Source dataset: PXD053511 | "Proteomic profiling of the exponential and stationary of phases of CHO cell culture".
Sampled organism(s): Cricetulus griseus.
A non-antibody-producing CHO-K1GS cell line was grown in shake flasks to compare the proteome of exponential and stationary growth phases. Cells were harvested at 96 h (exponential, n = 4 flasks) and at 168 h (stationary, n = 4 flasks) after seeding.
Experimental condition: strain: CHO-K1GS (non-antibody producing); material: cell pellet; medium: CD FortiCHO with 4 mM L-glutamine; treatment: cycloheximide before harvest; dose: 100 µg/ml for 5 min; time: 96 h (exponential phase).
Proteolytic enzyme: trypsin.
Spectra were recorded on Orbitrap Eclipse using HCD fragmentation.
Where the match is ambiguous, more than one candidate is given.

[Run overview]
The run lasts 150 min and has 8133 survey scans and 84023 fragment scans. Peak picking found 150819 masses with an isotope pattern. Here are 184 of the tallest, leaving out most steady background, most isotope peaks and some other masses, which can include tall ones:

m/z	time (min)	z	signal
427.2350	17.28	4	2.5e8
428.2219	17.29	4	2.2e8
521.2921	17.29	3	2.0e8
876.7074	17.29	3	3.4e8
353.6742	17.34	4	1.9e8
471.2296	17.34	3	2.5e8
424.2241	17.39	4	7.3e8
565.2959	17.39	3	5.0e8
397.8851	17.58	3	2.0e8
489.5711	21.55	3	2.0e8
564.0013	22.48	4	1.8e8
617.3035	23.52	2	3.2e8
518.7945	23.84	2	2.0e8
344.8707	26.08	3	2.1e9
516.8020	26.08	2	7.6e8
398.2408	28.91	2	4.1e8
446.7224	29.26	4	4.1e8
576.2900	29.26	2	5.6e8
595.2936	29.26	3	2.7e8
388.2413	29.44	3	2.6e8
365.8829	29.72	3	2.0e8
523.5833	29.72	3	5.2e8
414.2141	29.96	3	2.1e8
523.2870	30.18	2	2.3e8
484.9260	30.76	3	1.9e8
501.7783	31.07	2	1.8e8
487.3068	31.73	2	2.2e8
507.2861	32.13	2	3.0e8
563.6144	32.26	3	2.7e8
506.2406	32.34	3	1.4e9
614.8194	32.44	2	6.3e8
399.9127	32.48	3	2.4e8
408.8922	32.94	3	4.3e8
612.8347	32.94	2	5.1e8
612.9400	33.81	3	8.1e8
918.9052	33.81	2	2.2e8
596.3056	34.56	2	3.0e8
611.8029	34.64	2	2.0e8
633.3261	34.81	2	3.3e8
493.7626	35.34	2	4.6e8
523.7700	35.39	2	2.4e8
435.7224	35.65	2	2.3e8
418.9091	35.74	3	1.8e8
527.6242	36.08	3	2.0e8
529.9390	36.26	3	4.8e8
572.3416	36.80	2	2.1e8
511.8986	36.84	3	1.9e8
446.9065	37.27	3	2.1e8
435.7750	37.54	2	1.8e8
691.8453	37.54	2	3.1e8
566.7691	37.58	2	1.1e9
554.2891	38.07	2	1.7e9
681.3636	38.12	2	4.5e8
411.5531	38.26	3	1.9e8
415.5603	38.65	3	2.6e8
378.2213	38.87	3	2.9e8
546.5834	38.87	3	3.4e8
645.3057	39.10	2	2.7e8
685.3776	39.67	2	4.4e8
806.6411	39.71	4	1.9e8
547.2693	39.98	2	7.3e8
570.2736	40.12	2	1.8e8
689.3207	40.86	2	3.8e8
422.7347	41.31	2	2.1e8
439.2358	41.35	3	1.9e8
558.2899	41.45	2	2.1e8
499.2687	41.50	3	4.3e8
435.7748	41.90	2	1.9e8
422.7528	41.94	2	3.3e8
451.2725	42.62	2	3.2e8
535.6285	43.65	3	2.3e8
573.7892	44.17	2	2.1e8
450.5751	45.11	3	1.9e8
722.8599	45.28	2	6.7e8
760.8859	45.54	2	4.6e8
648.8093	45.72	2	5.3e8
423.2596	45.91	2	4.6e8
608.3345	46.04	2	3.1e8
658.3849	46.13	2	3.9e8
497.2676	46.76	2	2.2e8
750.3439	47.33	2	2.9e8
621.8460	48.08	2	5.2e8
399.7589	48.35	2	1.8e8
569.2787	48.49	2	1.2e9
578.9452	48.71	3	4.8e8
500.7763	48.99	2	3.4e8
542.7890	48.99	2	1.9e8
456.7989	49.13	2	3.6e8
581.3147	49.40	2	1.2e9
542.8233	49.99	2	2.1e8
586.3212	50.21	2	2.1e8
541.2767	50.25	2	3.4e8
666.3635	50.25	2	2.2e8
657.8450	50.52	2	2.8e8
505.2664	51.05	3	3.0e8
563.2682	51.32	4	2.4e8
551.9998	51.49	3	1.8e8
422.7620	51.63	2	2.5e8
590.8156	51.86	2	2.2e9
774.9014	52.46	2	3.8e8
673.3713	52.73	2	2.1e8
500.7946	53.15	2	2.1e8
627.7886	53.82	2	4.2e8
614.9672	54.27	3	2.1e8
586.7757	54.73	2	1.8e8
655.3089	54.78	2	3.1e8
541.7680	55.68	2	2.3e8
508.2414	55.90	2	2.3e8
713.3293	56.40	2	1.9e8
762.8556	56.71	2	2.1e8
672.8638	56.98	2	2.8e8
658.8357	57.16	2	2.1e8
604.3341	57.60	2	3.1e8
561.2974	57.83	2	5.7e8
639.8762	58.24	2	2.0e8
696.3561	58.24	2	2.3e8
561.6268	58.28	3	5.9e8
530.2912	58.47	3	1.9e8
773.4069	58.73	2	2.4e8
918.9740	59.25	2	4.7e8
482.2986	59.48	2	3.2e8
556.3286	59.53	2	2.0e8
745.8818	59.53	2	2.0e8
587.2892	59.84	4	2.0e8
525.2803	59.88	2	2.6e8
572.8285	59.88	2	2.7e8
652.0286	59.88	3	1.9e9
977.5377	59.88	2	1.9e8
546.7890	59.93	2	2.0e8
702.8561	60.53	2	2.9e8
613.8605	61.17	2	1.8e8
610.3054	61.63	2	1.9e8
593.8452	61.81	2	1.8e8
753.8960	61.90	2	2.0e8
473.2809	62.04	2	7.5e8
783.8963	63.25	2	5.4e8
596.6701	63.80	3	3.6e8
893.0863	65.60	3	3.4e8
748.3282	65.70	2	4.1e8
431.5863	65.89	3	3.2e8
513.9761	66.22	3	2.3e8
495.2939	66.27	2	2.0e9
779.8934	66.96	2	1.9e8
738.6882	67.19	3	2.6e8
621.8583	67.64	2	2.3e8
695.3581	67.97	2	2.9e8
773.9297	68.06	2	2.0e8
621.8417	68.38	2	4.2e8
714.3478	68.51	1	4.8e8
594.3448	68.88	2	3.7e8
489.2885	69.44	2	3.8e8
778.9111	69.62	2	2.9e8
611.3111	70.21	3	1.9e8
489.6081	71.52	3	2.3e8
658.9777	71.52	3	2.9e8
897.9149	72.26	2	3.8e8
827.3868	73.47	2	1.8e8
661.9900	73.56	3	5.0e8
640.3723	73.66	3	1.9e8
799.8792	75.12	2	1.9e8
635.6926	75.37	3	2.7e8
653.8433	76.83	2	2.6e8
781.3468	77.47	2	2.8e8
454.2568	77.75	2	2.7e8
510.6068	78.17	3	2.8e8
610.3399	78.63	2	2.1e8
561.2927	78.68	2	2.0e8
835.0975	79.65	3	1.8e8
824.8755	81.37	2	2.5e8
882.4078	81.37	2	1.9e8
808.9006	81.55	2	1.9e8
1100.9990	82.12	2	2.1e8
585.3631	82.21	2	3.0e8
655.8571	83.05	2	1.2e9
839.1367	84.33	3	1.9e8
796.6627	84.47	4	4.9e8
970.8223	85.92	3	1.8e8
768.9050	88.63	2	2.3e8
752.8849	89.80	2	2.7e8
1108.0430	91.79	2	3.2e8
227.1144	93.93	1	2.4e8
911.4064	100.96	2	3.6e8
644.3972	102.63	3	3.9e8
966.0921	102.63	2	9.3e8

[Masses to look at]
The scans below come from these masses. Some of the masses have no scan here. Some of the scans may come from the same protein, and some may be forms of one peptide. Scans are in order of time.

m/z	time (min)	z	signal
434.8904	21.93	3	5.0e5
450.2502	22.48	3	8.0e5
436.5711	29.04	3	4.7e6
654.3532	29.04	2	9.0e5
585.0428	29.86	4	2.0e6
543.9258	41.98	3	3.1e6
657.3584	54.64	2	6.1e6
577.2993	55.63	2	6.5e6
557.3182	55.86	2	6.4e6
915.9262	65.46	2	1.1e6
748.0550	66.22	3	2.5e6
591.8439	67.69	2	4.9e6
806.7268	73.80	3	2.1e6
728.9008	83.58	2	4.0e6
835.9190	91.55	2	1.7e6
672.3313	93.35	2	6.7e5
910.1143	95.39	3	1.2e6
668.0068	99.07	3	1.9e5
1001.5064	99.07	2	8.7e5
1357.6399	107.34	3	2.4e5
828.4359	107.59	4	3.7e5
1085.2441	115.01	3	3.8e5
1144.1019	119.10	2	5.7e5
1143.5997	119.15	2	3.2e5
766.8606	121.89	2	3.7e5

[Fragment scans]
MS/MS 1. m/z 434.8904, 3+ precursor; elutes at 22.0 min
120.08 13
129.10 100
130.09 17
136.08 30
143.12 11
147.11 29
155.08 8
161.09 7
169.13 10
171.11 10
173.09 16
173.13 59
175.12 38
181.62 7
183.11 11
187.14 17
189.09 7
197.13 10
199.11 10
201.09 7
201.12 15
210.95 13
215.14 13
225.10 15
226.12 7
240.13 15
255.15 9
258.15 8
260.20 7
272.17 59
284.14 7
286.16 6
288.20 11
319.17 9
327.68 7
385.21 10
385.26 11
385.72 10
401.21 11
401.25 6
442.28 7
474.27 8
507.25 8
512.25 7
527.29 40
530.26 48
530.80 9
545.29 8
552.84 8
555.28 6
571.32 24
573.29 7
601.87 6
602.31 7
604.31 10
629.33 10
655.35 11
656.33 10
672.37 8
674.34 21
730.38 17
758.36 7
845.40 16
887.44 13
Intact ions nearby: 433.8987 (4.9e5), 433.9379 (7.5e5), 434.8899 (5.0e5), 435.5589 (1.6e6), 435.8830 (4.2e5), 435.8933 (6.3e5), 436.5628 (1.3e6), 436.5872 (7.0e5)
Explained peaks:
  173.13 a(2)
  175.12 y(1)
  183.11 b(2)-H2O
  201.12 b(2)
  255.15 y(2)-NH3
  272.17 y(2)
  401.21 y(3)
  512.25 y(4)-H2O
  530.26 y(4)
  545.29 a(5)
  555.28 b(5)-H2O
  573.29 b(5)
  629.33 y(5)
  656.33 b(6)-H2O
  674.34 b(6)
  730.38 y(6)
  845.40 y(7)
Call: SLEKDTVEEPR 0.99
From: ubiquitinyl hydrolase 1 (Usp42, A0A061I7T0)
Likely interfering peptide: TSTKPWPSTSGR/3 at m/z 435.56, with b(2) 189.09, y(3) 319.17, y(5) 507.25, y(6) 604.31, y(8) 887.44

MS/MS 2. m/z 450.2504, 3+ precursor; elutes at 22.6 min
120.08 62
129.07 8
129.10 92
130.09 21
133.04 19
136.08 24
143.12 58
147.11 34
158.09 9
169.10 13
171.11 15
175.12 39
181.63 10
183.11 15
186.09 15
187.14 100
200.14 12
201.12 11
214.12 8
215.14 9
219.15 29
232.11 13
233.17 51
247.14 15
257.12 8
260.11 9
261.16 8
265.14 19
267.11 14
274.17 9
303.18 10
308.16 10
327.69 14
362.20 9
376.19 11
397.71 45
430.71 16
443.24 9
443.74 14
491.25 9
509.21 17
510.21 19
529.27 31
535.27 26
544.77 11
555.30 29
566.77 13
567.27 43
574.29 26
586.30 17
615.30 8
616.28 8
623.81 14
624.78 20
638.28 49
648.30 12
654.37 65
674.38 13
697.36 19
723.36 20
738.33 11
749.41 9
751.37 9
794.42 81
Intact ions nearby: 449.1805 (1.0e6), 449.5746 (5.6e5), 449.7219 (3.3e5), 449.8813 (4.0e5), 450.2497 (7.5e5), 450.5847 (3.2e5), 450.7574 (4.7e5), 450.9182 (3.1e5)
Explained peaks:
  143.12 a(2)
  158.09 y(1)-NH3
  171.11 b(2)
  175.12 y(1)
  257.12 internal-NAA
  265.14 y(4)++
  303.18 y(2)
  397.71 y(7)++
  529.27 y(4)
  697.36 y(6)
  794.42 y(7)
Call: GLNAAKPPAPEQR 0.99
From: Mitochondrial mRNA pseudouridine synthase TRUB2 isoform X2 (Trub2, A0A8C2N233)

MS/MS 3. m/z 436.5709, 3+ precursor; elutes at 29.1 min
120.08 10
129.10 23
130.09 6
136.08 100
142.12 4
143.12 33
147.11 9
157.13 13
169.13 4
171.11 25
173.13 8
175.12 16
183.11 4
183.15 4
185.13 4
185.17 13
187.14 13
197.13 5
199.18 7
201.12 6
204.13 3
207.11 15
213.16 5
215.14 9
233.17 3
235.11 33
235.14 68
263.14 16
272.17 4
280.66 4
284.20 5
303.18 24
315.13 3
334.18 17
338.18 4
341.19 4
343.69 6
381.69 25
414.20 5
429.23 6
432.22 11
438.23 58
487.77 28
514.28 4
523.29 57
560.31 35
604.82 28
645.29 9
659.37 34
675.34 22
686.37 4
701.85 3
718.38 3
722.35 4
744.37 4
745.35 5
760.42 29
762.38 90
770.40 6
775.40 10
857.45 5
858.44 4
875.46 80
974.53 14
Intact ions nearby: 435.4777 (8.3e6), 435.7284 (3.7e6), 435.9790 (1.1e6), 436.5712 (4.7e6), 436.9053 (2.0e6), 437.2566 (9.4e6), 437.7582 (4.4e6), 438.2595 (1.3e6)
Explained peaks:
  136.08 Y immonium
  143.12 internal-AV-CO
  171.11 internal-AV
  173.13 internal-LS-CO
  175.12 y(1)
  183.11 internal-LS-H2O
  185.17 internal-VL-CO
  201.12 internal-LS
  207.11 internal-YA-CO
  213.16 internal-VL
  235.11 internal-YA
  235.14 a(2)
  263.14 b(2)
  280.66 y(4)++
  284.20 internal-AVL
  303.18 y(2)
  334.18 b(3)
  338.18 y(5)++
  381.69 y(6)++
  429.23 y(7)-H2O++
  432.22 y(3)
  438.23 y(7)++
  487.77 y(8)++
  514.28 y(9)-H2O++
  523.29 y(9)++
  560.31 y(4)
  604.82 y(10)++
  675.34 y(5)
  744.37 y(6)-H2O
  745.35 y(6)-NH3
  762.38 y(6)
  857.45 y(7)-H2O
  858.44 y(7)-NH3
  875.46 y(7)
  974.53 y(8)
Call: VYAVLSDKEQR 0.99
From: DnaJ homolog subfamily C member 9 (Dnajc9, A0A8C2LBF6)

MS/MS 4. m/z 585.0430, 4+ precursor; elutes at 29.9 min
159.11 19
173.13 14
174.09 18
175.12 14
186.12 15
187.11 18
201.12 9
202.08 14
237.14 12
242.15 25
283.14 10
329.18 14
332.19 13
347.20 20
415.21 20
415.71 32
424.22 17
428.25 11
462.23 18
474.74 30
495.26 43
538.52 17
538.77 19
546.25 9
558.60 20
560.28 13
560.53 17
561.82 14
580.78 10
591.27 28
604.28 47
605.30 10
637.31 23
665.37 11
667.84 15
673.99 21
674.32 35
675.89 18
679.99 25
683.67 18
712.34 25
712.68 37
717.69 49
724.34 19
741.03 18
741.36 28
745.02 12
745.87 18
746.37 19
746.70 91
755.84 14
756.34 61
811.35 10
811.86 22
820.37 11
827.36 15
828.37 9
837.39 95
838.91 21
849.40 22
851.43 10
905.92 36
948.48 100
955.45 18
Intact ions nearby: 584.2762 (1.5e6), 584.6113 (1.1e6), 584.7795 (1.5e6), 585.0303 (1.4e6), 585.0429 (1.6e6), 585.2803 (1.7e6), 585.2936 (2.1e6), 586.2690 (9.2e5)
Explained peaks:
  159.11 a(2)
  173.13 internal-SL-CO
  175.12 y(1)
  187.11 b(2)
  201.12 internal-SL
  237.14 internal-VH
  242.15 internal-LQ
  329.18 internal-SLQ
  347.20 y(3)
  415.21 y(7)-H2O++
  415.71 y(7)-NH3++
  424.22 y(7)++
  428.25 b(4)
  462.23 y(4)
  538.52 y(18)++++
  538.77 y(18)++++ iso1
  546.25 y(9)++
  558.60 y(14)+++
  560.28 y(19)++++
  560.53 y(19)++++ iso1
  580.78 prec-NH3++++
  591.27 y(5)
  604.28 y(15)+++
  637.31 y(16)+++
  679.99 y(17)+++
  717.69 y(18)+++
  745.87 b(13)++
  746.37 b(13)++ iso1
  746.70 y(19)+++
  837.39 y(14)++
  905.92 y(15)++
  955.45 y(16)++
Call: VSLQVHPDRVDEDQKEDATR 0.99
From: DnaJ homolog subfamily C member 9 (Dnajc9, A0A8C2LBF6)
Likely interfering peptide: NSSYAHGGLDSNGKPADAVYGQK/4 at m/z 584.78, with b(2) 202.08, y(3) 332.19, y(4) 495.26, y(6) 665.37, y(8) 851.43, y(9) 948.48

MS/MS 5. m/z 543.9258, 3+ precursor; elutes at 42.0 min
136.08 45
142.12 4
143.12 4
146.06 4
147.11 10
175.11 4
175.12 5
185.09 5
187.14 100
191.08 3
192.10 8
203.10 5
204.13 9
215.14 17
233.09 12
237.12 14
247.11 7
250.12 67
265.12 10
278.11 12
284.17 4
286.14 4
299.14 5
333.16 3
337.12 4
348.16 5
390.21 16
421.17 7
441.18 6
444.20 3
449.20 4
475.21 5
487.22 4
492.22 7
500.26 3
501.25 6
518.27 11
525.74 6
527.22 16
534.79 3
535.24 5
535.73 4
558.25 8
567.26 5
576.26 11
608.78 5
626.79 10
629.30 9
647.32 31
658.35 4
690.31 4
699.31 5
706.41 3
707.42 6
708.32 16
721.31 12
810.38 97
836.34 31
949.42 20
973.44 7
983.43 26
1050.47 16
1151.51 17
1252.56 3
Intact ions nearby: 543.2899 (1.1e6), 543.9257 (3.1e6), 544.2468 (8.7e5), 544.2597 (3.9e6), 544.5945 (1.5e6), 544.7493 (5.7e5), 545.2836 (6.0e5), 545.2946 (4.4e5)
Explained peaks:
  136.08 Y immonium
  147.11 y(1)
  175.11 internal-TT-CO
  185.09 internal-TT-H2O
  187.14 a(2)
  203.10 internal-TT
  215.14 b(2)
  237.12 internal-YT-CO
  247.11 internal-YT-H2O
  265.12 internal-YT
  284.17 y(2)
  444.20 y(3)
  475.21 y(7)++
  525.74 y(8)++
  558.25 y(4)
  567.26 y(9)-H2O++
  576.26 y(9)++
  626.79 y(10)++
  699.31 y(11)-H2O++
  708.32 y(11)++
  721.31 y(5)
  836.34 y(6)
  949.42 y(7)
  1050.47 y(8)
  1151.51 y(9)
  1252.56 y(10)
Call: TIYTTTLDYNC(cam)HK 0.99
From: Refilin-B isoform X2 (Rflnb, A0A3L7GM50)
Likely interfering peptide: NYYEQWGK/2 at m/z 544.25, with y(2) 204.13, b(2) 278.11, y(3) 390.21, b(3) 441.18, y(4) 518.27, y(5) 647.32, y(6) 810.38, y(7) 973.44

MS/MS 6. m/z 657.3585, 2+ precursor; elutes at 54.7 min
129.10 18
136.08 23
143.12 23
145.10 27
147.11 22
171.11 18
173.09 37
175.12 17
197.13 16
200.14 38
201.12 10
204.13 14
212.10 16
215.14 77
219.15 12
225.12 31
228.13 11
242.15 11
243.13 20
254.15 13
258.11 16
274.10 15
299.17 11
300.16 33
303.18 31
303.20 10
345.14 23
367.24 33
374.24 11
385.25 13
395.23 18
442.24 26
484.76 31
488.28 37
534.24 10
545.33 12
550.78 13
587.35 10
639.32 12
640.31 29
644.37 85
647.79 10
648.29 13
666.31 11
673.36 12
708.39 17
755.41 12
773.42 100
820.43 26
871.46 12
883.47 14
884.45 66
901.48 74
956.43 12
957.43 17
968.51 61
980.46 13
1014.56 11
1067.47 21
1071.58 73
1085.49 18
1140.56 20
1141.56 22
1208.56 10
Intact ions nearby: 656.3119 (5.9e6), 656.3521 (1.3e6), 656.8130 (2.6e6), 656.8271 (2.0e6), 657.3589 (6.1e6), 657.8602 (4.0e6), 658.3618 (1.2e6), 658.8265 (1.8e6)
Explained peaks:
  129.10 y(1)-H2O
  143.12 internal-LG-CO
  147.11 y(1)
  171.11 internal-LG
  200.14 internal-NL-CO
  215.14 a(2)
  225.12 b(2)-H2O
  228.13 internal-NL
  242.15 internal-LQ
  243.13 b(2)
  258.11 internal-QE
  299.17 internal-GLQ
  300.16 b(3)
  374.24 y(3)
  395.23 b(4)-H2O
  442.24 y(8)-H2O++
  488.28 y(4)
  587.35 y(5)
  644.37 y(6)
  755.41 y(7)-H2O
  773.42 y(7)
  883.47 y(8)-H2O
  884.45 y(8)-NH3
  901.48 y(8)
  1014.56 y(9)
  1071.58 y(10)
Call: ELGLQEGVNNLK 0.99
From: DnaJ homolog subfamily C member 9 (Dnajc9, A0A8C2LBF6)

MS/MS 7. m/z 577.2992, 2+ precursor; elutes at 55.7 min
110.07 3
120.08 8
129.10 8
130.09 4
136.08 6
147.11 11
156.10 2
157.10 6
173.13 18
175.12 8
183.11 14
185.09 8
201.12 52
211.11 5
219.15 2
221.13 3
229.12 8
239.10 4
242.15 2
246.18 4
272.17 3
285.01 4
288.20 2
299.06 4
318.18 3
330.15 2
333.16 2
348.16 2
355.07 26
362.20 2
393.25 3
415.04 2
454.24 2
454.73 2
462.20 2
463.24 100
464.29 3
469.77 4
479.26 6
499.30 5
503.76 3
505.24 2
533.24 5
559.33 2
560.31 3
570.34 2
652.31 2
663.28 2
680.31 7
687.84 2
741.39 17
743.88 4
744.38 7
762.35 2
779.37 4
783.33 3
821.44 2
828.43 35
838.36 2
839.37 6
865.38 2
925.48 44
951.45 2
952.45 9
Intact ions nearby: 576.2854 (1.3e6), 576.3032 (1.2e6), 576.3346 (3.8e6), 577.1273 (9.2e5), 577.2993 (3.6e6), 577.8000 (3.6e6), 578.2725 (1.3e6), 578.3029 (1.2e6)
Explained peaks:
  120.08 F immonium
  129.10 y(1)-H2O
  130.09 y(1)-NH3
  136.08 Y immonium
  147.11 y(1)
  157.10 internal-PS-CO
  185.09 internal-PS
  201.12 a(2)
  211.11 b(2)-H2O
  229.12 b(2)
  246.18 y(2)
  318.18 internal-AFV
  330.15 internal-PSY-H2O
  333.16 internal-NAF
  348.16 internal-PSY
  393.25 y(3)
  454.24 y(8)-H2O++
  454.73 y(8)-NH3++
  462.20 internal-PSYN
  463.24 y(8)++
  464.29 y(4)
  533.24 internal-PSYNA
  680.31 internal-PSYNAF
  741.39 y(6)
  828.43 y(7)
  925.48 y(8)
Call: EVPSYNAFVK 0.99
From: DnaJ homolog subfamily C member 9 (Dnajc9, A0A8C2LBF6)

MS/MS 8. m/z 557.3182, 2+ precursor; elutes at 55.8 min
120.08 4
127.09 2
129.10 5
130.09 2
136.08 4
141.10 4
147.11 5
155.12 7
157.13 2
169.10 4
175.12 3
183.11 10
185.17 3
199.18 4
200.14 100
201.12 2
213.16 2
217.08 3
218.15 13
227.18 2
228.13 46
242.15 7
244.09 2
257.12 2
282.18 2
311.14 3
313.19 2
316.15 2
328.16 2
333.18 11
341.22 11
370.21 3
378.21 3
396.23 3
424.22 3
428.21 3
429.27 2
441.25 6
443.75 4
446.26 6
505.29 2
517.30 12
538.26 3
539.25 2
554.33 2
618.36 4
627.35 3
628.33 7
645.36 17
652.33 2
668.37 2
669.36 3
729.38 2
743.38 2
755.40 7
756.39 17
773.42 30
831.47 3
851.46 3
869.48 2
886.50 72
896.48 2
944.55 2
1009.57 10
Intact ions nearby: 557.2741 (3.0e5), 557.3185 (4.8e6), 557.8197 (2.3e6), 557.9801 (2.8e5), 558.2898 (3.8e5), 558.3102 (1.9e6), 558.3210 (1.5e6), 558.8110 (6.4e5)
Explained peaks:
  129.10 y(1)-H2O
  130.09 y(1)-NH3
  147.11 y(1)
  199.18 internal-II-CO
  200.14 a(2)
  201.12 y(2)-NH3
  218.15 y(2)
  227.18 internal-II
  228.13 b(2)
  242.15 internal-IQ
  257.12 internal-QQ
  313.19 internal-QAI
  316.15 y(3)-NH3
  328.16 internal-QQA
  333.18 y(3)
  341.22 b(3)
  370.21 internal-IQQ
  378.21 y(7)-H2O++
  428.21 internal-QAID
  441.25 internal-IQQA
  443.75 y(8)++
  446.26 y(4)
  517.30 y(5)
  627.35 y(6)-H2O
  628.33 y(6)-NH3
  645.36 y(6)
  668.37 b(6)
  755.40 y(7)-H2O
  756.39 y(7)-NH3
  773.42 y(7)
  869.48 y(8)-NH3
  886.50 y(8)
  896.48 b(8)
Call: NIIQQAIDAK 0.99
From: DnaJ homolog subfamily C member 9 (Dnajc9, A0A8C2LBF6)

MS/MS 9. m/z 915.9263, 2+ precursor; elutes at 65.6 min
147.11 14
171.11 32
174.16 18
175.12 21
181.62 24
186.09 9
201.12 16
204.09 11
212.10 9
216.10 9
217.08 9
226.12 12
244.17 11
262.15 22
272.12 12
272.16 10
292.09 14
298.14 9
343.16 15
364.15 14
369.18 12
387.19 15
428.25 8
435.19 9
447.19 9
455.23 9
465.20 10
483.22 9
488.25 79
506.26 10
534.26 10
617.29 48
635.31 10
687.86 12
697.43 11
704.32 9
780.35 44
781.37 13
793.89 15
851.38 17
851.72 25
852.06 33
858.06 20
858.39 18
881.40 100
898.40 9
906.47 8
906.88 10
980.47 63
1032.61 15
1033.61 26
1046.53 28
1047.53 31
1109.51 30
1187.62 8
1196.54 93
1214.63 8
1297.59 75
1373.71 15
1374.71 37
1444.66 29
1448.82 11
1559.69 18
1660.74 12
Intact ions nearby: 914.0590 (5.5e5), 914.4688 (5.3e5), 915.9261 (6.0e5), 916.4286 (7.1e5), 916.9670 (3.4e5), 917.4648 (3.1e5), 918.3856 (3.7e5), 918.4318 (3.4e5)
Explained peaks:
  171.11 b(2)
  175.12 y(1)
  201.12 internal-VT
  217.08 internal-TD
  244.17 a(3)
  262.15 y(2)
  272.16 b(3)
  364.15 internal-TDF
  369.18 b(4)-H2O
  387.19 b(4)
  465.20 internal-TDFT
  488.25 y(4)
  506.26 a(5)
  534.26 b(5)
  617.29 y(5)
  635.31 b(6)
  704.32 b(7)-H2O
  780.35 y(6)
  851.38 b(8)
  881.40 y(7)
  980.47 y(8)
  1109.51 y(9)
  1196.54 y(10)
  1297.59 y(11)
  1444.66 y(12)
  1559.69 y(13)
  1660.74 y(14)
Call: AVTDFTSEVTYEPESR 0.99
From: Tryptophan--tRNA ligase, mitochondrial (Wars2, G3I6D0)

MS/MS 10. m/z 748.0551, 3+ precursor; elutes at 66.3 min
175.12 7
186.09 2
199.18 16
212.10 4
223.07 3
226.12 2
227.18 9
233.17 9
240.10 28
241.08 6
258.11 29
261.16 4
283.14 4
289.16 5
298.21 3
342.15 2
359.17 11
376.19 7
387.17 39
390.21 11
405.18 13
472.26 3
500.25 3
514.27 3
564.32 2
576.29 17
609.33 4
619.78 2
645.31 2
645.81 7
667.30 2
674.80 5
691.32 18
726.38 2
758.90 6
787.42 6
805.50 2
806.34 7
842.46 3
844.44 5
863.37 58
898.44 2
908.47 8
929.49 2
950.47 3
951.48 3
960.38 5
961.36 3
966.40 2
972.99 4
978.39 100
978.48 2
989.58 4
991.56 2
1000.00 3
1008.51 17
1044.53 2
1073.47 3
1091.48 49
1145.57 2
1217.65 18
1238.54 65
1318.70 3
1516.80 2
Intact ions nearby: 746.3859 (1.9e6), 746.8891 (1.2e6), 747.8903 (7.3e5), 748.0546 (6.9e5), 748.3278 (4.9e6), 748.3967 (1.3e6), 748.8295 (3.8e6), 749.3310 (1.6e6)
Explained peaks:
  842.46 y(7)
  929.49 y(8)
  1044.53 y(9)
  1145.57 y(10)
Call: SDPDKLATVGITDSPEEIVQK 0.60
From: Tryptophan--tRNA ligase, mitochondrial (Wars2, G3I6D0), if the peptide is right
Likely interfering peptide: EQFLDGDDWTNR/2 at m/z 748.33, with y(1) 175.12, b(2) 258.11, y(2) 289.16, y(3) 390.21, b(3) 405.18, y(4) 576.29, y(5) 691.32, y(6) 806.34, y(7) 863.37, y(8) 978.39, y(9) 1091.48, y(10) 1238.54

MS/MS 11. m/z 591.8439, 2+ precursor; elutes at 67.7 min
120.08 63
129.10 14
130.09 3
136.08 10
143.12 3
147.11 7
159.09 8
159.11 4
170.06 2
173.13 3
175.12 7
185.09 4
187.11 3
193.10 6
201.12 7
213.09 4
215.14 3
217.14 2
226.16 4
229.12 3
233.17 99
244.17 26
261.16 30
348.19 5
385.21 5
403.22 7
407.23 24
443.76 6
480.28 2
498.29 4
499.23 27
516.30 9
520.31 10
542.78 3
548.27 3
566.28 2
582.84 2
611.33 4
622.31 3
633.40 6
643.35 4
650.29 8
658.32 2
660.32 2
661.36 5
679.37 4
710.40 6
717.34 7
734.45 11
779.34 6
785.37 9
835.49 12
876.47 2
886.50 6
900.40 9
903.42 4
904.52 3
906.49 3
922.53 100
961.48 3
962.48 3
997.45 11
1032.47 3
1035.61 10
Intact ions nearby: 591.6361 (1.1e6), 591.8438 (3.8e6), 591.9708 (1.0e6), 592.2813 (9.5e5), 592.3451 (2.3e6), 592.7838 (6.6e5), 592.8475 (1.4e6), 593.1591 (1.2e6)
Explained peaks:
  120.08 F immonium
  129.10 y(1)-H2O
  130.09 y(1)-NH3
  136.08 Y immonium
  147.11 y(1)
  173.13 internal-LS-CO
  201.12 internal-LS
  215.14 internal-TI
  226.16 y(2)-H2O
  233.17 a(2)
  244.17 y(2)
  261.16 b(2)
  348.19 b(3)
  403.22 internal-LSTT
  407.23 y(3)
  520.31 y(4)
  582.84 prec-H2O++
  633.40 y(5)
  734.45 y(6)
  835.49 y(7)
  904.52 y(8)-H2O
  922.53 y(8)
  1035.61 y(9)
Call: FLSTTIIYPK 0.99
From: Refilin-B isoform X2 (Rflnb, A0A3L7GM50)
Likely interfering peptide: GGLHFVVPSVEGSMAER/3 at m/z 591.30, with y(1) 175.12, b(6) 611.33, y(6) 650.29, b(7) 710.40, y(7) 779.34

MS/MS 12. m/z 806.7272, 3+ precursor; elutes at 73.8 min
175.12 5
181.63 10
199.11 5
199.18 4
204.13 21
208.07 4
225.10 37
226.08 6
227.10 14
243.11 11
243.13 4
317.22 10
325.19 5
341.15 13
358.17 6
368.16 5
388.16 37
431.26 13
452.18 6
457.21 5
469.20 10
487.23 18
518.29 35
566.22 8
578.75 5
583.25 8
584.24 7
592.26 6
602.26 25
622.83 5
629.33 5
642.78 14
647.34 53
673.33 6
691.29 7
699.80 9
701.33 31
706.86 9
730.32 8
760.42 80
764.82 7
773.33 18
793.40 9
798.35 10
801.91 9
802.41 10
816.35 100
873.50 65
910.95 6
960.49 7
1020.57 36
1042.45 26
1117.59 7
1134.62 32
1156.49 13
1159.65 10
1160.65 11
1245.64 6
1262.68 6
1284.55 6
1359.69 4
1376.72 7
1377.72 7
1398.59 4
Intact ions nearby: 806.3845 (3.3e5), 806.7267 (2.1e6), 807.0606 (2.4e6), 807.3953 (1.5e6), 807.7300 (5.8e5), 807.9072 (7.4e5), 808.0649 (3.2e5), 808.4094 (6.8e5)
Explained peaks:
  199.11 internal-PE-CO
  204.13 y(2)
  225.10 b(2)
  227.10 internal-PE
  243.11 internal-NQ
  243.13 internal-LE
  317.22 y(3)
  341.15 internal-PEN
  388.16 b(3)
  431.26 y(4)
  457.21 b(8)++
  469.20 internal-PENQ
  487.23 b(4)
  518.29 y(5)
  578.75 b(10)++
  583.25 internal-PENQN
  602.26 b(5)
  622.83 y(11)-H2O++
  629.33 y(6)-H2O
  642.78 b(11)++
  647.34 y(6)
  673.33 a(6)
  691.29 b(12)-NH3++
  699.80 b(12)++
  701.33 b(6)
  730.32 internal-PENQNF
  760.42 y(7)
  764.82 b(13)-NH3++
  773.33 b(13)++
  793.40 y(14)-NH3++
  798.35 b(7)-H2O
  801.91 y(14)++
  802.41 y(14)++ iso1
  816.35 b(7)
  873.50 y(8)
  1020.57 y(9)
  1042.45 b(9)
  1117.59 y(10)-NH3
  1134.62 y(10)
  1156.49 b(10)
  1245.64 y(11)-NH3
  1262.68 y(11)
  1284.55 b(11)
  1359.69 y(12)-NH3
  1376.72 y(12)
  1377.72 y(12) iso1
  1398.59 b(12)
Call: SHYVDVDPENQNFLLESNLGK 0.99
From: Sodium-coupled neutral amino acid symporter 2 (Slc38a2, G3I5M1)

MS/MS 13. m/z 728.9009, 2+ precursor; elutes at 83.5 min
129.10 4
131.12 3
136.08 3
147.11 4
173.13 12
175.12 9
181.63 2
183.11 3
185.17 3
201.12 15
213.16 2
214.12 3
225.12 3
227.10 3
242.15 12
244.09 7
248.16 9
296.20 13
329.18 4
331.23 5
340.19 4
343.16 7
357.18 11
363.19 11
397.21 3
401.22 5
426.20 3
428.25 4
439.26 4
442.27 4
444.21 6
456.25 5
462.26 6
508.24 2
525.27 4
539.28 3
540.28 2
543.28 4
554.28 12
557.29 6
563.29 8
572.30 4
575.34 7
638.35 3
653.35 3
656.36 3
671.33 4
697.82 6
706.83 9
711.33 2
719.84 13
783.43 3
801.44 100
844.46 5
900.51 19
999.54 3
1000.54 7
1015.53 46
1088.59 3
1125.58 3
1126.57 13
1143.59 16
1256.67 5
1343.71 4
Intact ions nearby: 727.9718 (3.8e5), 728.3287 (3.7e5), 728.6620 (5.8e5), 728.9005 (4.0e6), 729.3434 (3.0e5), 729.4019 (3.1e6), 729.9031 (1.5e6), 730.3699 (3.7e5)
Explained peaks:
  129.10 y(1)-H2O
  147.11 y(1)
  173.13 a(2)
  183.11 b(2)-H2O
  185.17 internal-LV-CO
  201.12 b(2)
  213.16 internal-LV
  227.10 internal-PE
  242.15 internal-LQ
  244.09 internal-QD
  248.16 y(2)
  296.20 b(3)-H2O
  329.18 internal-SLQ
  340.19 internal-PEL
  343.16 internal-QDV
  357.18 internal-LQD
  363.19 y(3)
  401.22 y(7)++
  439.26 internal-VPEL
  442.27 b(4)
  444.21 internal-SLQD
  456.25 internal-LQDV
  462.26 y(4)
  539.28 b(5)-H2O
  554.28 internal-PELVD
  557.29 b(5)
  563.29 y(10)-H2O++
  572.30 y(10)++
  575.34 y(5)
  638.35 b(6)-H2O
  656.36 b(6)
  783.43 y(7)-H2O
  801.44 y(7)
  900.51 y(8)
  1015.53 y(9)
  1125.58 y(10)-H2O
  1126.57 y(10)-NH3
  1143.59 y(10)
  1256.67 y(11)
  1343.71 y(12)
Call: LSLQDVPELVDTK 0.99
From: Refilin-B isoform X2 (Rflnb, A0A3L7GM50)

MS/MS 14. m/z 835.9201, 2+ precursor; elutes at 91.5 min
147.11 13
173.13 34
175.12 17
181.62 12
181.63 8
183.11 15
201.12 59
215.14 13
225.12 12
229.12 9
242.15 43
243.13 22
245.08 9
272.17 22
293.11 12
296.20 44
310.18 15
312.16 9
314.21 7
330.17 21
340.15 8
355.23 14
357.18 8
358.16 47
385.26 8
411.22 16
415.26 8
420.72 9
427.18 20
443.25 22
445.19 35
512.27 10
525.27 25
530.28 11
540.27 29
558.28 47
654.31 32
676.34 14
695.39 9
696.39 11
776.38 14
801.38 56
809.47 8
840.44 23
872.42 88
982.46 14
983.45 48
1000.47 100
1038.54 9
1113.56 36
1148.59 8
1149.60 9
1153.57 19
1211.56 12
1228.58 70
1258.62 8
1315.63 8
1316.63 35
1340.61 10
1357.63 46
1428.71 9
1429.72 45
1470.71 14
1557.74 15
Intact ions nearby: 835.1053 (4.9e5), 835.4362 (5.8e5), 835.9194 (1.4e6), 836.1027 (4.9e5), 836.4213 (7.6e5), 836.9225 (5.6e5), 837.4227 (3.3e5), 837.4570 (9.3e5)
Explained peaks:
  147.11 y(1)
  173.13 a(2)
  183.11 b(2)-H2O
  201.12 b(2)
  215.14 internal-LE-CO
  225.12 internal-LE-H2O
  229.12 internal-DI
  242.15 internal-IQ
  243.13 internal-LE
  245.08 internal-ED
  296.20 b(3)-H2O
  310.18 y(2)
  312.16 internal-SLE-H2O
  314.21 b(3)
  330.17 internal-SLE
  340.15 internal-LED-H2O
  357.18 internal-DIQ
  358.16 internal-LED
  411.22 y(3)
  415.26 a(4)
  443.25 b(4)
  445.19 internal-SLED
  525.27 y(4)
  530.28 a(5)
  540.27 b(5)-H2O
  558.28 b(5)
  654.31 y(5)
  801.38 y(6)
  872.42 y(7)
  982.46 y(8)-H2O
  983.45 y(8)-NH3
  1000.47 y(8)
  1113.56 y(9)
  1211.56 y(10)-NH3
  1228.58 y(10)
  1357.63 y(11)
  1470.71 y(12)
  1557.74 y(13)
Call: ISLEDIQAFENTYK 0.99
From: DnaJ homolog subfamily C member 9 (Dnajc9, A0A8C2LBF6)

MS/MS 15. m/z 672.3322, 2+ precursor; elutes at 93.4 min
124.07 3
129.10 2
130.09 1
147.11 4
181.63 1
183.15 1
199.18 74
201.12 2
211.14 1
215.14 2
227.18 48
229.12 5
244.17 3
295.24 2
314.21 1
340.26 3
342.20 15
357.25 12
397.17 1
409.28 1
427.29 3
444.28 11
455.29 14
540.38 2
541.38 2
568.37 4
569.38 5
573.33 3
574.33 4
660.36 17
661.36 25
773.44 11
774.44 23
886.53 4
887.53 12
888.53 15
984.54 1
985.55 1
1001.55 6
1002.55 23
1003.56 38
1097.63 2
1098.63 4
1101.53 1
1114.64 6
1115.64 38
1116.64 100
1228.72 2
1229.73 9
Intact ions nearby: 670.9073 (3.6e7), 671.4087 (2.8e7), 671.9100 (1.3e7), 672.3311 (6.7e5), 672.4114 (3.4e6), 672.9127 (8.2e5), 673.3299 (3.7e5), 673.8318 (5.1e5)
Explained peaks:
  129.10 y(1)-H2O
  130.09 y(1)-NH3
  147.11 y(1)
  215.14 a(2)
  244.17 y(2)
  397.17 b(4)-H2O
  1101.53 y(9)
Call: ELGDYFIFDPK 0.90
From: Protein diaphanous homolog 1 (Diaph1, A0A9J7J7U5)
Likely interfering peptide: IILDLISESPIK/2 at m/z 670.91, with b(2) 227.18, b(3) 340.26, y(3) 357.25, y(4) 444.28, b(4) 455.29, b(5) 568.37, y(5) 573.33, y(6) 660.36, y(7) 773.44, y(8) 886.53, y(9) 1001.55, y(10) 1114.64

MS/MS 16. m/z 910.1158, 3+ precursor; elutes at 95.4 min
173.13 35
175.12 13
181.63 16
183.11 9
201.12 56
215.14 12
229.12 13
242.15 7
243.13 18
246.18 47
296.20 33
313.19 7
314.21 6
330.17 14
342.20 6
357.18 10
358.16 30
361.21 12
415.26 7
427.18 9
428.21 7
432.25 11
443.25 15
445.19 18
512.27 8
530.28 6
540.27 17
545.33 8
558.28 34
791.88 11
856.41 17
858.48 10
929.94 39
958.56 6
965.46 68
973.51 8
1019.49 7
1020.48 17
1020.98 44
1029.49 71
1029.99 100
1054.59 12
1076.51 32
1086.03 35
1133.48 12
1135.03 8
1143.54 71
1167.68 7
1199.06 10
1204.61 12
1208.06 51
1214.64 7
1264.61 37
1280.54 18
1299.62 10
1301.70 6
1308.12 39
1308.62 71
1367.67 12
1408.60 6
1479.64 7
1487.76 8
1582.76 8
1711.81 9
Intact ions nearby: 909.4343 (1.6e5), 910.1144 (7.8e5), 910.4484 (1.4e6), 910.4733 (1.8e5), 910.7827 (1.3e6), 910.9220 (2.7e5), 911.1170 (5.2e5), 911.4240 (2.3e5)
Compared with scan 14, the neutral mass is about 1057.50 Da heavier. Recurring here: that scan's b(2), b(3), b(4) and b(5). Moved by the same mass: that scan's y(1) to 1204.61 (y(11) here), y(2) to 1367.67 (y(12) here), y(4) to 1582.76 (y(14) here), y(5) to 1711.81 (y(15) here).
Explained peaks:
  173.13 a(2)
  183.11 b(2)-H2O
  201.12 b(2)
  215.14 internal-LE-CO
  242.15 internal-IQ
  243.13 internal-LE
  246.18 y(2)
  296.20 b(3)-H2O
  313.19 internal-IQA
  314.21 b(3)
  330.17 internal-SLE
  357.18 internal-DIQ
  358.16 internal-LED
  361.21 y(3)
  415.26 a(4)
  428.21 internal-DIQA
  432.25 y(4)
  443.25 b(4)
  445.19 internal-SLED
  530.28 a(5)
  540.27 b(5)-H2O
  545.33 y(5)
  558.28 b(5)
  791.88 y(14)++
  856.41 y(15)++
  929.94 y(16)++
  965.46 y(17)++
  1019.49 y(9)
  1020.48 y(18)-H2O++
  1020.98 y(18)-NH3++
  1029.49 y(18)++
  1029.99 y(18)++ iso1
  1076.51 y(10)
  1086.03 y(19)++
  1135.03 y(20)-NH3++
  1143.54 y(20)++
  1199.06 y(21)-H2O++
  1204.61 y(11)
  1208.06 y(21)++
  1264.61 y(22)++
  1299.62 y(23)-NH3++
  1308.12 y(23)++
  1308.62 y(23)++ iso1
  1367.67 y(12)
  1582.76 y(14)
  1711.81 y(15)
Call: ISLEDIQAFENTYKGSEEELADVK 0.99
From: DnaJ homolog subfamily C member 9 (Dnajc9, A0A8C2LBF6)
Likely interfering peptide: VELAQFWDQC(cam)FYSK/2 at m/z 910.92, with b(2) 229.12, b(3) 342.20, y(8) 1133.48, y(9) 1280.54, y(10) 1408.60, y(11) 1479.64

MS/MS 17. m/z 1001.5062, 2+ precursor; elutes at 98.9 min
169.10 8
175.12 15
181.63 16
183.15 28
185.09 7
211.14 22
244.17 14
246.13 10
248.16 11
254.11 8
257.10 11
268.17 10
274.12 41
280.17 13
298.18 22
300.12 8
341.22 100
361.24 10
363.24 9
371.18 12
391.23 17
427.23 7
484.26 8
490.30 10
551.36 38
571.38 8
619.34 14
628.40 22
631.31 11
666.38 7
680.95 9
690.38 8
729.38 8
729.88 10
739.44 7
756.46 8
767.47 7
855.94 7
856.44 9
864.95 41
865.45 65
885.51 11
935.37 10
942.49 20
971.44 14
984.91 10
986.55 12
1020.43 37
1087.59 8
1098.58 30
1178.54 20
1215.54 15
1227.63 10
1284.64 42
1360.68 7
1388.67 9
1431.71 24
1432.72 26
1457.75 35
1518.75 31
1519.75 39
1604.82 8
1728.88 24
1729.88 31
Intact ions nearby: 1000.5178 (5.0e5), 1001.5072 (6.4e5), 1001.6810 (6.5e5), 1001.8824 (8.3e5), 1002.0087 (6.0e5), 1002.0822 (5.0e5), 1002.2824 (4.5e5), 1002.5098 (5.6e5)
Explained peaks:
  183.15 internal-PL-CO
  211.14 internal-PL
  244.17 y(2)
  246.13 a(2)
  274.12 b(2)
  280.17 internal-PLS-H2O
  298.18 internal-PLS
  341.22 y(3)
  371.18 b(3)
  484.26 b(4)
  551.36 y(5)
  631.31 internal-PLSFGE
  666.38 y(6)
  855.94 y(16)-H2O++
  856.44 y(16)-H2O++ iso1
  864.95 y(16)++
  865.45 y(16)++ iso1
  942.49 y(8)
  1098.58 y(10)
  1227.63 y(11)
  1284.64 y(12)
  1431.71 y(13)
  1432.72 y(13) iso1
  1518.75 y(14)
  1519.75 y(14) iso1
  1728.88 y(16)
  1729.88 y(16) iso1
Call: LC(cam)PLSFGEGVEFDPLPPK 0.99
From: Refilin-B isoform X2 (Rflnb, A0A3L7GM50)

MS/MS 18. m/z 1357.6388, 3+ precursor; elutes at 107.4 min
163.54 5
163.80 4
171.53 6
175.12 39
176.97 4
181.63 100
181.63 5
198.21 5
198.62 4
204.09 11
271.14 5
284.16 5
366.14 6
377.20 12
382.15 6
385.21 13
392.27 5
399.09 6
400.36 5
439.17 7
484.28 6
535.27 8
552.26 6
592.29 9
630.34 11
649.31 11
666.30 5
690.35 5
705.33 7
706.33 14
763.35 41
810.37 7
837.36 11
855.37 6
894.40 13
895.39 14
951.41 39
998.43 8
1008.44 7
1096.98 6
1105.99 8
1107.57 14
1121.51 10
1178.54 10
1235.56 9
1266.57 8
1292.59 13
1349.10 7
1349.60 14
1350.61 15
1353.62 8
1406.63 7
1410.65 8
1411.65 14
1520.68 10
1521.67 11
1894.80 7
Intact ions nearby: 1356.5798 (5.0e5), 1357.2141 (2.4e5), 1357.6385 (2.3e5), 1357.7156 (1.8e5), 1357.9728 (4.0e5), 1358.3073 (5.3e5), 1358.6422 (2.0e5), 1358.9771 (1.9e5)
Explained peaks: nothing assigned
Call: none found

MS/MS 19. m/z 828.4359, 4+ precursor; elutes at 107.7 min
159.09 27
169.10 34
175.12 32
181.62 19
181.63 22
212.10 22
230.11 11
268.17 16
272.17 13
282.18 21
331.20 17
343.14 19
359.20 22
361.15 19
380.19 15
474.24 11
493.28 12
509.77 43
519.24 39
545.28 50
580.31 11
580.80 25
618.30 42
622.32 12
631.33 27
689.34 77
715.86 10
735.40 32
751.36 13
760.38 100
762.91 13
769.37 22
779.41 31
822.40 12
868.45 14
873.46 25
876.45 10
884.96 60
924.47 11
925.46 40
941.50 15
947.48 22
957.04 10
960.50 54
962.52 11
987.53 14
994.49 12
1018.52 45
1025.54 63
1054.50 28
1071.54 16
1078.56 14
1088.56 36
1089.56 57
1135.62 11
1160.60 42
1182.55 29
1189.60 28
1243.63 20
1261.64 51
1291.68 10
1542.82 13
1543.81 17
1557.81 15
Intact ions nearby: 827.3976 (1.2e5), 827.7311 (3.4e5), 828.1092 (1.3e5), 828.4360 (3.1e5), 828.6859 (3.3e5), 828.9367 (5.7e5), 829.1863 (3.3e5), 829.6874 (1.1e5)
Explained peaks:
  169.10 b(2)
  175.12 y(1)
  212.10 internal-PN
  230.11 internal-TQ
  268.17 b(3)
  272.17 y(2)
  282.18 internal-PAI
  359.20 y(3)
  380.19 internal-PNPA
  493.28 b(6)
  519.24 y(4)
  580.31 internal-PNPASL
  618.30 y(5)
  689.34 y(6)
  735.40 b(8)
  760.38 y(7)
  779.41 y(15)++
  873.46 y(8)
  876.45 y(17)-NH3++
  884.96 y(17)++
  941.50 y(18)++
  947.48 b(10)
  960.50 y(9)
  1018.52 b(11)
  1025.54 y(20)++
  1088.56 y(10)
  1089.56 b(12)
  1160.60 b(13)
  1189.60 y(11)
  1243.63 b(14)-H2O
  1261.64 b(14)
  1542.82 b(17)
  1543.81 b(17) iso1
  1557.81 y(15)
Call: APVPGALEPDAAATPAIPNPASLTQSLAAVC(cam)SPR 0.95
From: Refilin-B isoform X2 (Rflnb, A0A3L7GM50)

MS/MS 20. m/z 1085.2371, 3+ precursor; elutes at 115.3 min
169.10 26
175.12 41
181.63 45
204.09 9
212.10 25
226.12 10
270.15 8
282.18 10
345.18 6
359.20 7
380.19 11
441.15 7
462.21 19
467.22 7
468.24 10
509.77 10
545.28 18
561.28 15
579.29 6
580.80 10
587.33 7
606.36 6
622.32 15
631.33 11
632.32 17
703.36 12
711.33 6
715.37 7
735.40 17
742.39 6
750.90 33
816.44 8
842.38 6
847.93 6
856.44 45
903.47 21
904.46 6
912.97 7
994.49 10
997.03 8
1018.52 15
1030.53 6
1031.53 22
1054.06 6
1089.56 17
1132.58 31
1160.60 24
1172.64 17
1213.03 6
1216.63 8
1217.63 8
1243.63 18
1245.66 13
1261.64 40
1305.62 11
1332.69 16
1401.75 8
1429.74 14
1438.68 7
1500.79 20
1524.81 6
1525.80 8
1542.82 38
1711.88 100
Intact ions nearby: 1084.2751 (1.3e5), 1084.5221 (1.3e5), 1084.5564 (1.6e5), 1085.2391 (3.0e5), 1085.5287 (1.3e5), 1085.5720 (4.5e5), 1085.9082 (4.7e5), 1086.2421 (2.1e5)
Compared with scan 19, this peptide measures about 57.03 Da lighter. Recurring here: that scan's b(8), b(11), b(12), b(13), b(14), b(17), y(1) and y(3). Shifted by that mass: scan 19's y(4) to 462.21, y(5) to 561.28, y(6) to 632.32, y(7) to 703.36, y(8) to 816.44.
Explained peaks:
  169.10 b(2)
  175.12 y(1)
  212.10 internal-PN
  226.12 internal-PGA
  270.15 internal-ATP
  282.18 internal-PAI
  359.20 y(3)
  380.19 internal-PNPA
  462.21 y(4)
  467.22 internal-PNPAS
  468.24 internal-PGALE
  561.28 y(5)
  606.36 b(7)
  632.32 y(6)
  703.36 y(7)
  735.40 b(8)
  742.39 y(15)-NH3++
  750.90 y(15)++
  816.44 y(8)
  847.93 y(17)-NH3++
  856.44 y(17)++
  903.47 y(9)
  997.03 y(20)++
  1018.52 b(11)
  1031.53 y(10)
  1089.56 b(12)
  1132.58 y(11)
  1160.60 b(13)
  1243.63 b(14)-H2O
  1245.66 y(12)
  1261.64 b(14)
  1332.69 y(13)
  1429.74 b(16)
  1500.79 y(15)
  1524.81 b(17)-H2O
  1525.80 b(17)-H2O iso1
  1542.82 b(17)
  1711.88 y(17)
Call: APVPGALEPDAAATPAIPNPASLTQSLAAVCSPR 0.95
From: Refilin-B isoform X2 (Rflnb, A0A3L7GM50)

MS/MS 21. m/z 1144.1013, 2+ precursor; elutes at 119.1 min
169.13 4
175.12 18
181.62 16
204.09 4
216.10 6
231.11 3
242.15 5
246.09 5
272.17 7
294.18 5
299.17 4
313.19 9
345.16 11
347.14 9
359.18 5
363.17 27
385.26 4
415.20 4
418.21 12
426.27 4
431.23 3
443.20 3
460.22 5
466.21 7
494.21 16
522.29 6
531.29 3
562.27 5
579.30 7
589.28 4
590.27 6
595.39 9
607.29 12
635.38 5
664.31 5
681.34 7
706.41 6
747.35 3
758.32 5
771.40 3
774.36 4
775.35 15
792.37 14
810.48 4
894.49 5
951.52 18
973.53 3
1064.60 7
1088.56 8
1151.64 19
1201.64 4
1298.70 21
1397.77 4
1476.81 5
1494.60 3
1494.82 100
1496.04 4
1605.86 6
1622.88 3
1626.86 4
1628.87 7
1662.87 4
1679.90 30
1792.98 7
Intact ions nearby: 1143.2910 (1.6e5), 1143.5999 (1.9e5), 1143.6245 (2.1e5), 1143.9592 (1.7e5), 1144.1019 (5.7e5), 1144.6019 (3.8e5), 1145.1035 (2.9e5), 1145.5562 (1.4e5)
Explained peaks:
  216.10 internal-TN
  231.11 b(2)-H2O
  246.09 internal-NM
  294.18 y(2)
  299.17 internal-LGQ
  345.16 b(3)-H2O
  347.14 internal-TNM
  359.18 internal-NML
  363.17 b(3)
  431.23 internal-PVFS
  460.22 internal-TNML
  466.21 a(4)
  494.21 b(4)
  522.29 y(4)
  579.30 a(5)
  589.28 b(5)-H2O
  590.27 b(5)-NH3
  607.29 b(5)
  635.38 y(5)
  664.31 b(6)
  706.41 y(6)
  774.36 b(7)-H2O
  775.35 b(7)-NH3
  792.37 b(7)
  894.49 y(8)
  951.52 y(9)
  1064.60 y(10)
  1151.64 y(11)
  1298.70 y(12)
  1397.77 y(13)
  1476.81 y(14)-H2O
  1494.82 y(14)
  1605.86 y(15)-NH3
  1622.88 y(15)
  1662.87 y(16)-NH3
  1679.90 y(16)
  1792.98 y(17)
Call: FTNMLGQPVFSLGSTALDLFK picked at isotope +1 0.99
From: Pre-mRNA-processing factor 40 homolog A (Prpf40a, A0A9J7G865)

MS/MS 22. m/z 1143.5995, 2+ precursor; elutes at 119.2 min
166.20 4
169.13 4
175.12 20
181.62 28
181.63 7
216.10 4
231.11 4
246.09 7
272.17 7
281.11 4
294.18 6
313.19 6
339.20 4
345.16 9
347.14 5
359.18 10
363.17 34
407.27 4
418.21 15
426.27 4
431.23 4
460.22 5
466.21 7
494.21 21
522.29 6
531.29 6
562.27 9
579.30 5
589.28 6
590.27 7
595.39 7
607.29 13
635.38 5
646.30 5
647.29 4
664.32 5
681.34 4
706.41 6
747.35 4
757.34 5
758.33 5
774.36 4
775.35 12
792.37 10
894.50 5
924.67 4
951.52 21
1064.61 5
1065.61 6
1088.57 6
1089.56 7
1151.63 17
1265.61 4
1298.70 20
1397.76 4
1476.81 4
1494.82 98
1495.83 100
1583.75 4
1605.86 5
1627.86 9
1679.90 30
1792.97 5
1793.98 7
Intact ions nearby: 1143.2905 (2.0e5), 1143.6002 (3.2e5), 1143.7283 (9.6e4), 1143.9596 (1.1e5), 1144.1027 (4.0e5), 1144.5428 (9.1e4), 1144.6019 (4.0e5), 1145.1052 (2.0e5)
Explained peaks:
  216.10 internal-TN
  231.11 b(2)-H2O
  246.09 internal-NM
  294.18 y(2)
  345.16 b(3)-H2O
  347.14 internal-TNM
  359.18 internal-NML
  363.17 b(3)
  407.27 y(3)
  431.23 internal-PVFS
  460.22 internal-TNML
  466.21 a(4)
  494.21 b(4)
  522.29 y(4)
  579.30 a(5)
  589.28 b(5)-H2O
  590.27 b(5)-NH3
  607.29 b(5)
  635.38 y(5)
  646.30 b(6)-H2O
  647.29 b(6)-NH3
  664.32 b(6)
  706.41 y(6)
  774.36 b(7)-H2O
  775.35 b(7)-NH3
  792.37 b(7)
  894.50 y(8)
  951.52 y(9)
  1064.61 y(10)
  1065.61 y(10) iso1
  1151.63 y(11)
  1298.70 y(12)
  1397.76 y(13)
  1476.81 y(14)-H2O
  1494.82 y(14)
  1495.83 y(14) iso1
  1605.86 y(15)-NH3
  1679.90 y(16)
Call: FTNMLGQPVFSLGSTALDLFK 0.99
From: Pre-mRNA-processing factor 40 homolog A (Prpf40a, A0A9J7G865)

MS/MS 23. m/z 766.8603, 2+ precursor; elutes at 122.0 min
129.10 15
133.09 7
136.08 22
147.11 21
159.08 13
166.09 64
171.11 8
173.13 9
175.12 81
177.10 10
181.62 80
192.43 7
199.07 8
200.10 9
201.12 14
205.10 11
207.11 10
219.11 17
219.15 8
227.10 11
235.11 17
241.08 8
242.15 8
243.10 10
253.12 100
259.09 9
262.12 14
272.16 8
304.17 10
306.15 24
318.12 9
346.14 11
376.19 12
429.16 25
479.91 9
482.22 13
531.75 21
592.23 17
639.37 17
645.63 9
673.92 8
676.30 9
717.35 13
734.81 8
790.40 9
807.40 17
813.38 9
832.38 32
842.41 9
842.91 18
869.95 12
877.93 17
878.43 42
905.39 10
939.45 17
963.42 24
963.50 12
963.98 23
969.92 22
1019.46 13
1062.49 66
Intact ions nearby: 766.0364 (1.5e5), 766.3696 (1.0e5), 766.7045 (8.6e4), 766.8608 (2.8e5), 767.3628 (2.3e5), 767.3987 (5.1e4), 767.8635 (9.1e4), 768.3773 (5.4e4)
Explained peaks: nothing assigned
Call: unassigned

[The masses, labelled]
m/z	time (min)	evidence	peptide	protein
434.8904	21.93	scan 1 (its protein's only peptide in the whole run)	SLEKDTVEEPR	Usp42 (rests on one peptide)
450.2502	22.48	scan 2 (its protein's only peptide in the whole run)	GLNAAKPPAPEQR	Trub2 (rests on one peptide)
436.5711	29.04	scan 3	VYAVLSDKEQR	Dnajc9
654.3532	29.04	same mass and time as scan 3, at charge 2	VYAVLSDKEQR	Dnajc9
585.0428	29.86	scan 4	VSLQVHPDRVDEDQKEDATR	Dnajc9
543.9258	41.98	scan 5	TIYTTTLDYNC(cam)HK	Rflnb
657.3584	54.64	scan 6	ELGLQEGVNNLK	Dnajc9
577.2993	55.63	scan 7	EVPSYNAFVK	Dnajc9
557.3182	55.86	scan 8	NIIQQAIDAK	Dnajc9
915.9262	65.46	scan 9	AVTDFTSEVTYEPESR	Wars2
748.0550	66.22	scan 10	SDPDKLATVGITDSPEEIVQK (uncertain)	Wars2, if the peptide is right
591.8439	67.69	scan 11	FLSTTIIYPK	Rflnb
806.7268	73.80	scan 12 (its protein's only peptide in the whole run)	SHYVDVDPENQNFLLESNLGK	Slc38a2 (rests on one peptide)
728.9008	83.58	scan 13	LSLQDVPELVDTK	Rflnb
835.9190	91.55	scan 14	ISLEDIQAFENTYK	Dnajc9
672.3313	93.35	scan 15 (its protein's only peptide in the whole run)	ELGDYFIFDPK	Diaph1 (rests on one peptide)
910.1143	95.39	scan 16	ISLEDIQAFENTYKGSEEELADVK	Dnajc9
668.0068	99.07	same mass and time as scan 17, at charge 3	LC(cam)PLSFGEGVEFDPLPPK	Rflnb
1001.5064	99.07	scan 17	LC(cam)PLSFGEGVEFDPLPPK	Rflnb
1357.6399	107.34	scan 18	unlabelled	-
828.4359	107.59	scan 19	APVPGALEPDAAATPAIPNPASLTQSLAAVC(cam)SPR	Rflnb
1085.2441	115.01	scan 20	APVPGALEPDAAATPAIPNPASLTQSLAAVCSPR	Rflnb
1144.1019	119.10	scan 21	FTNMLGQPVFSLGSTALDLFK picked at isotope +1	Prpf40a
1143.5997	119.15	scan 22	FTNMLGQPVFSLGSTALDLFK	Prpf40a
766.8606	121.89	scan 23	unlabelled	-

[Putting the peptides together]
- Scans 3, 4, 6, 7, 8, 14 and 16: 7 peptides of DnaJ homolog subfamily C member 9 (Dnajc9, A0A8C2LBF6). These scans cover residues 38-57, 65-75, 108-131, 161-180 and 206-217 of its 258 residues.
- Scans 5, 11, 13, 17, 19 and 20: 5 peptides of Refilin-B isoform X2 (Rflnb, A0A3L7GM50). These scans cover residues 5-17, 53-104, 165-174 and 178-190 of its 216 residues.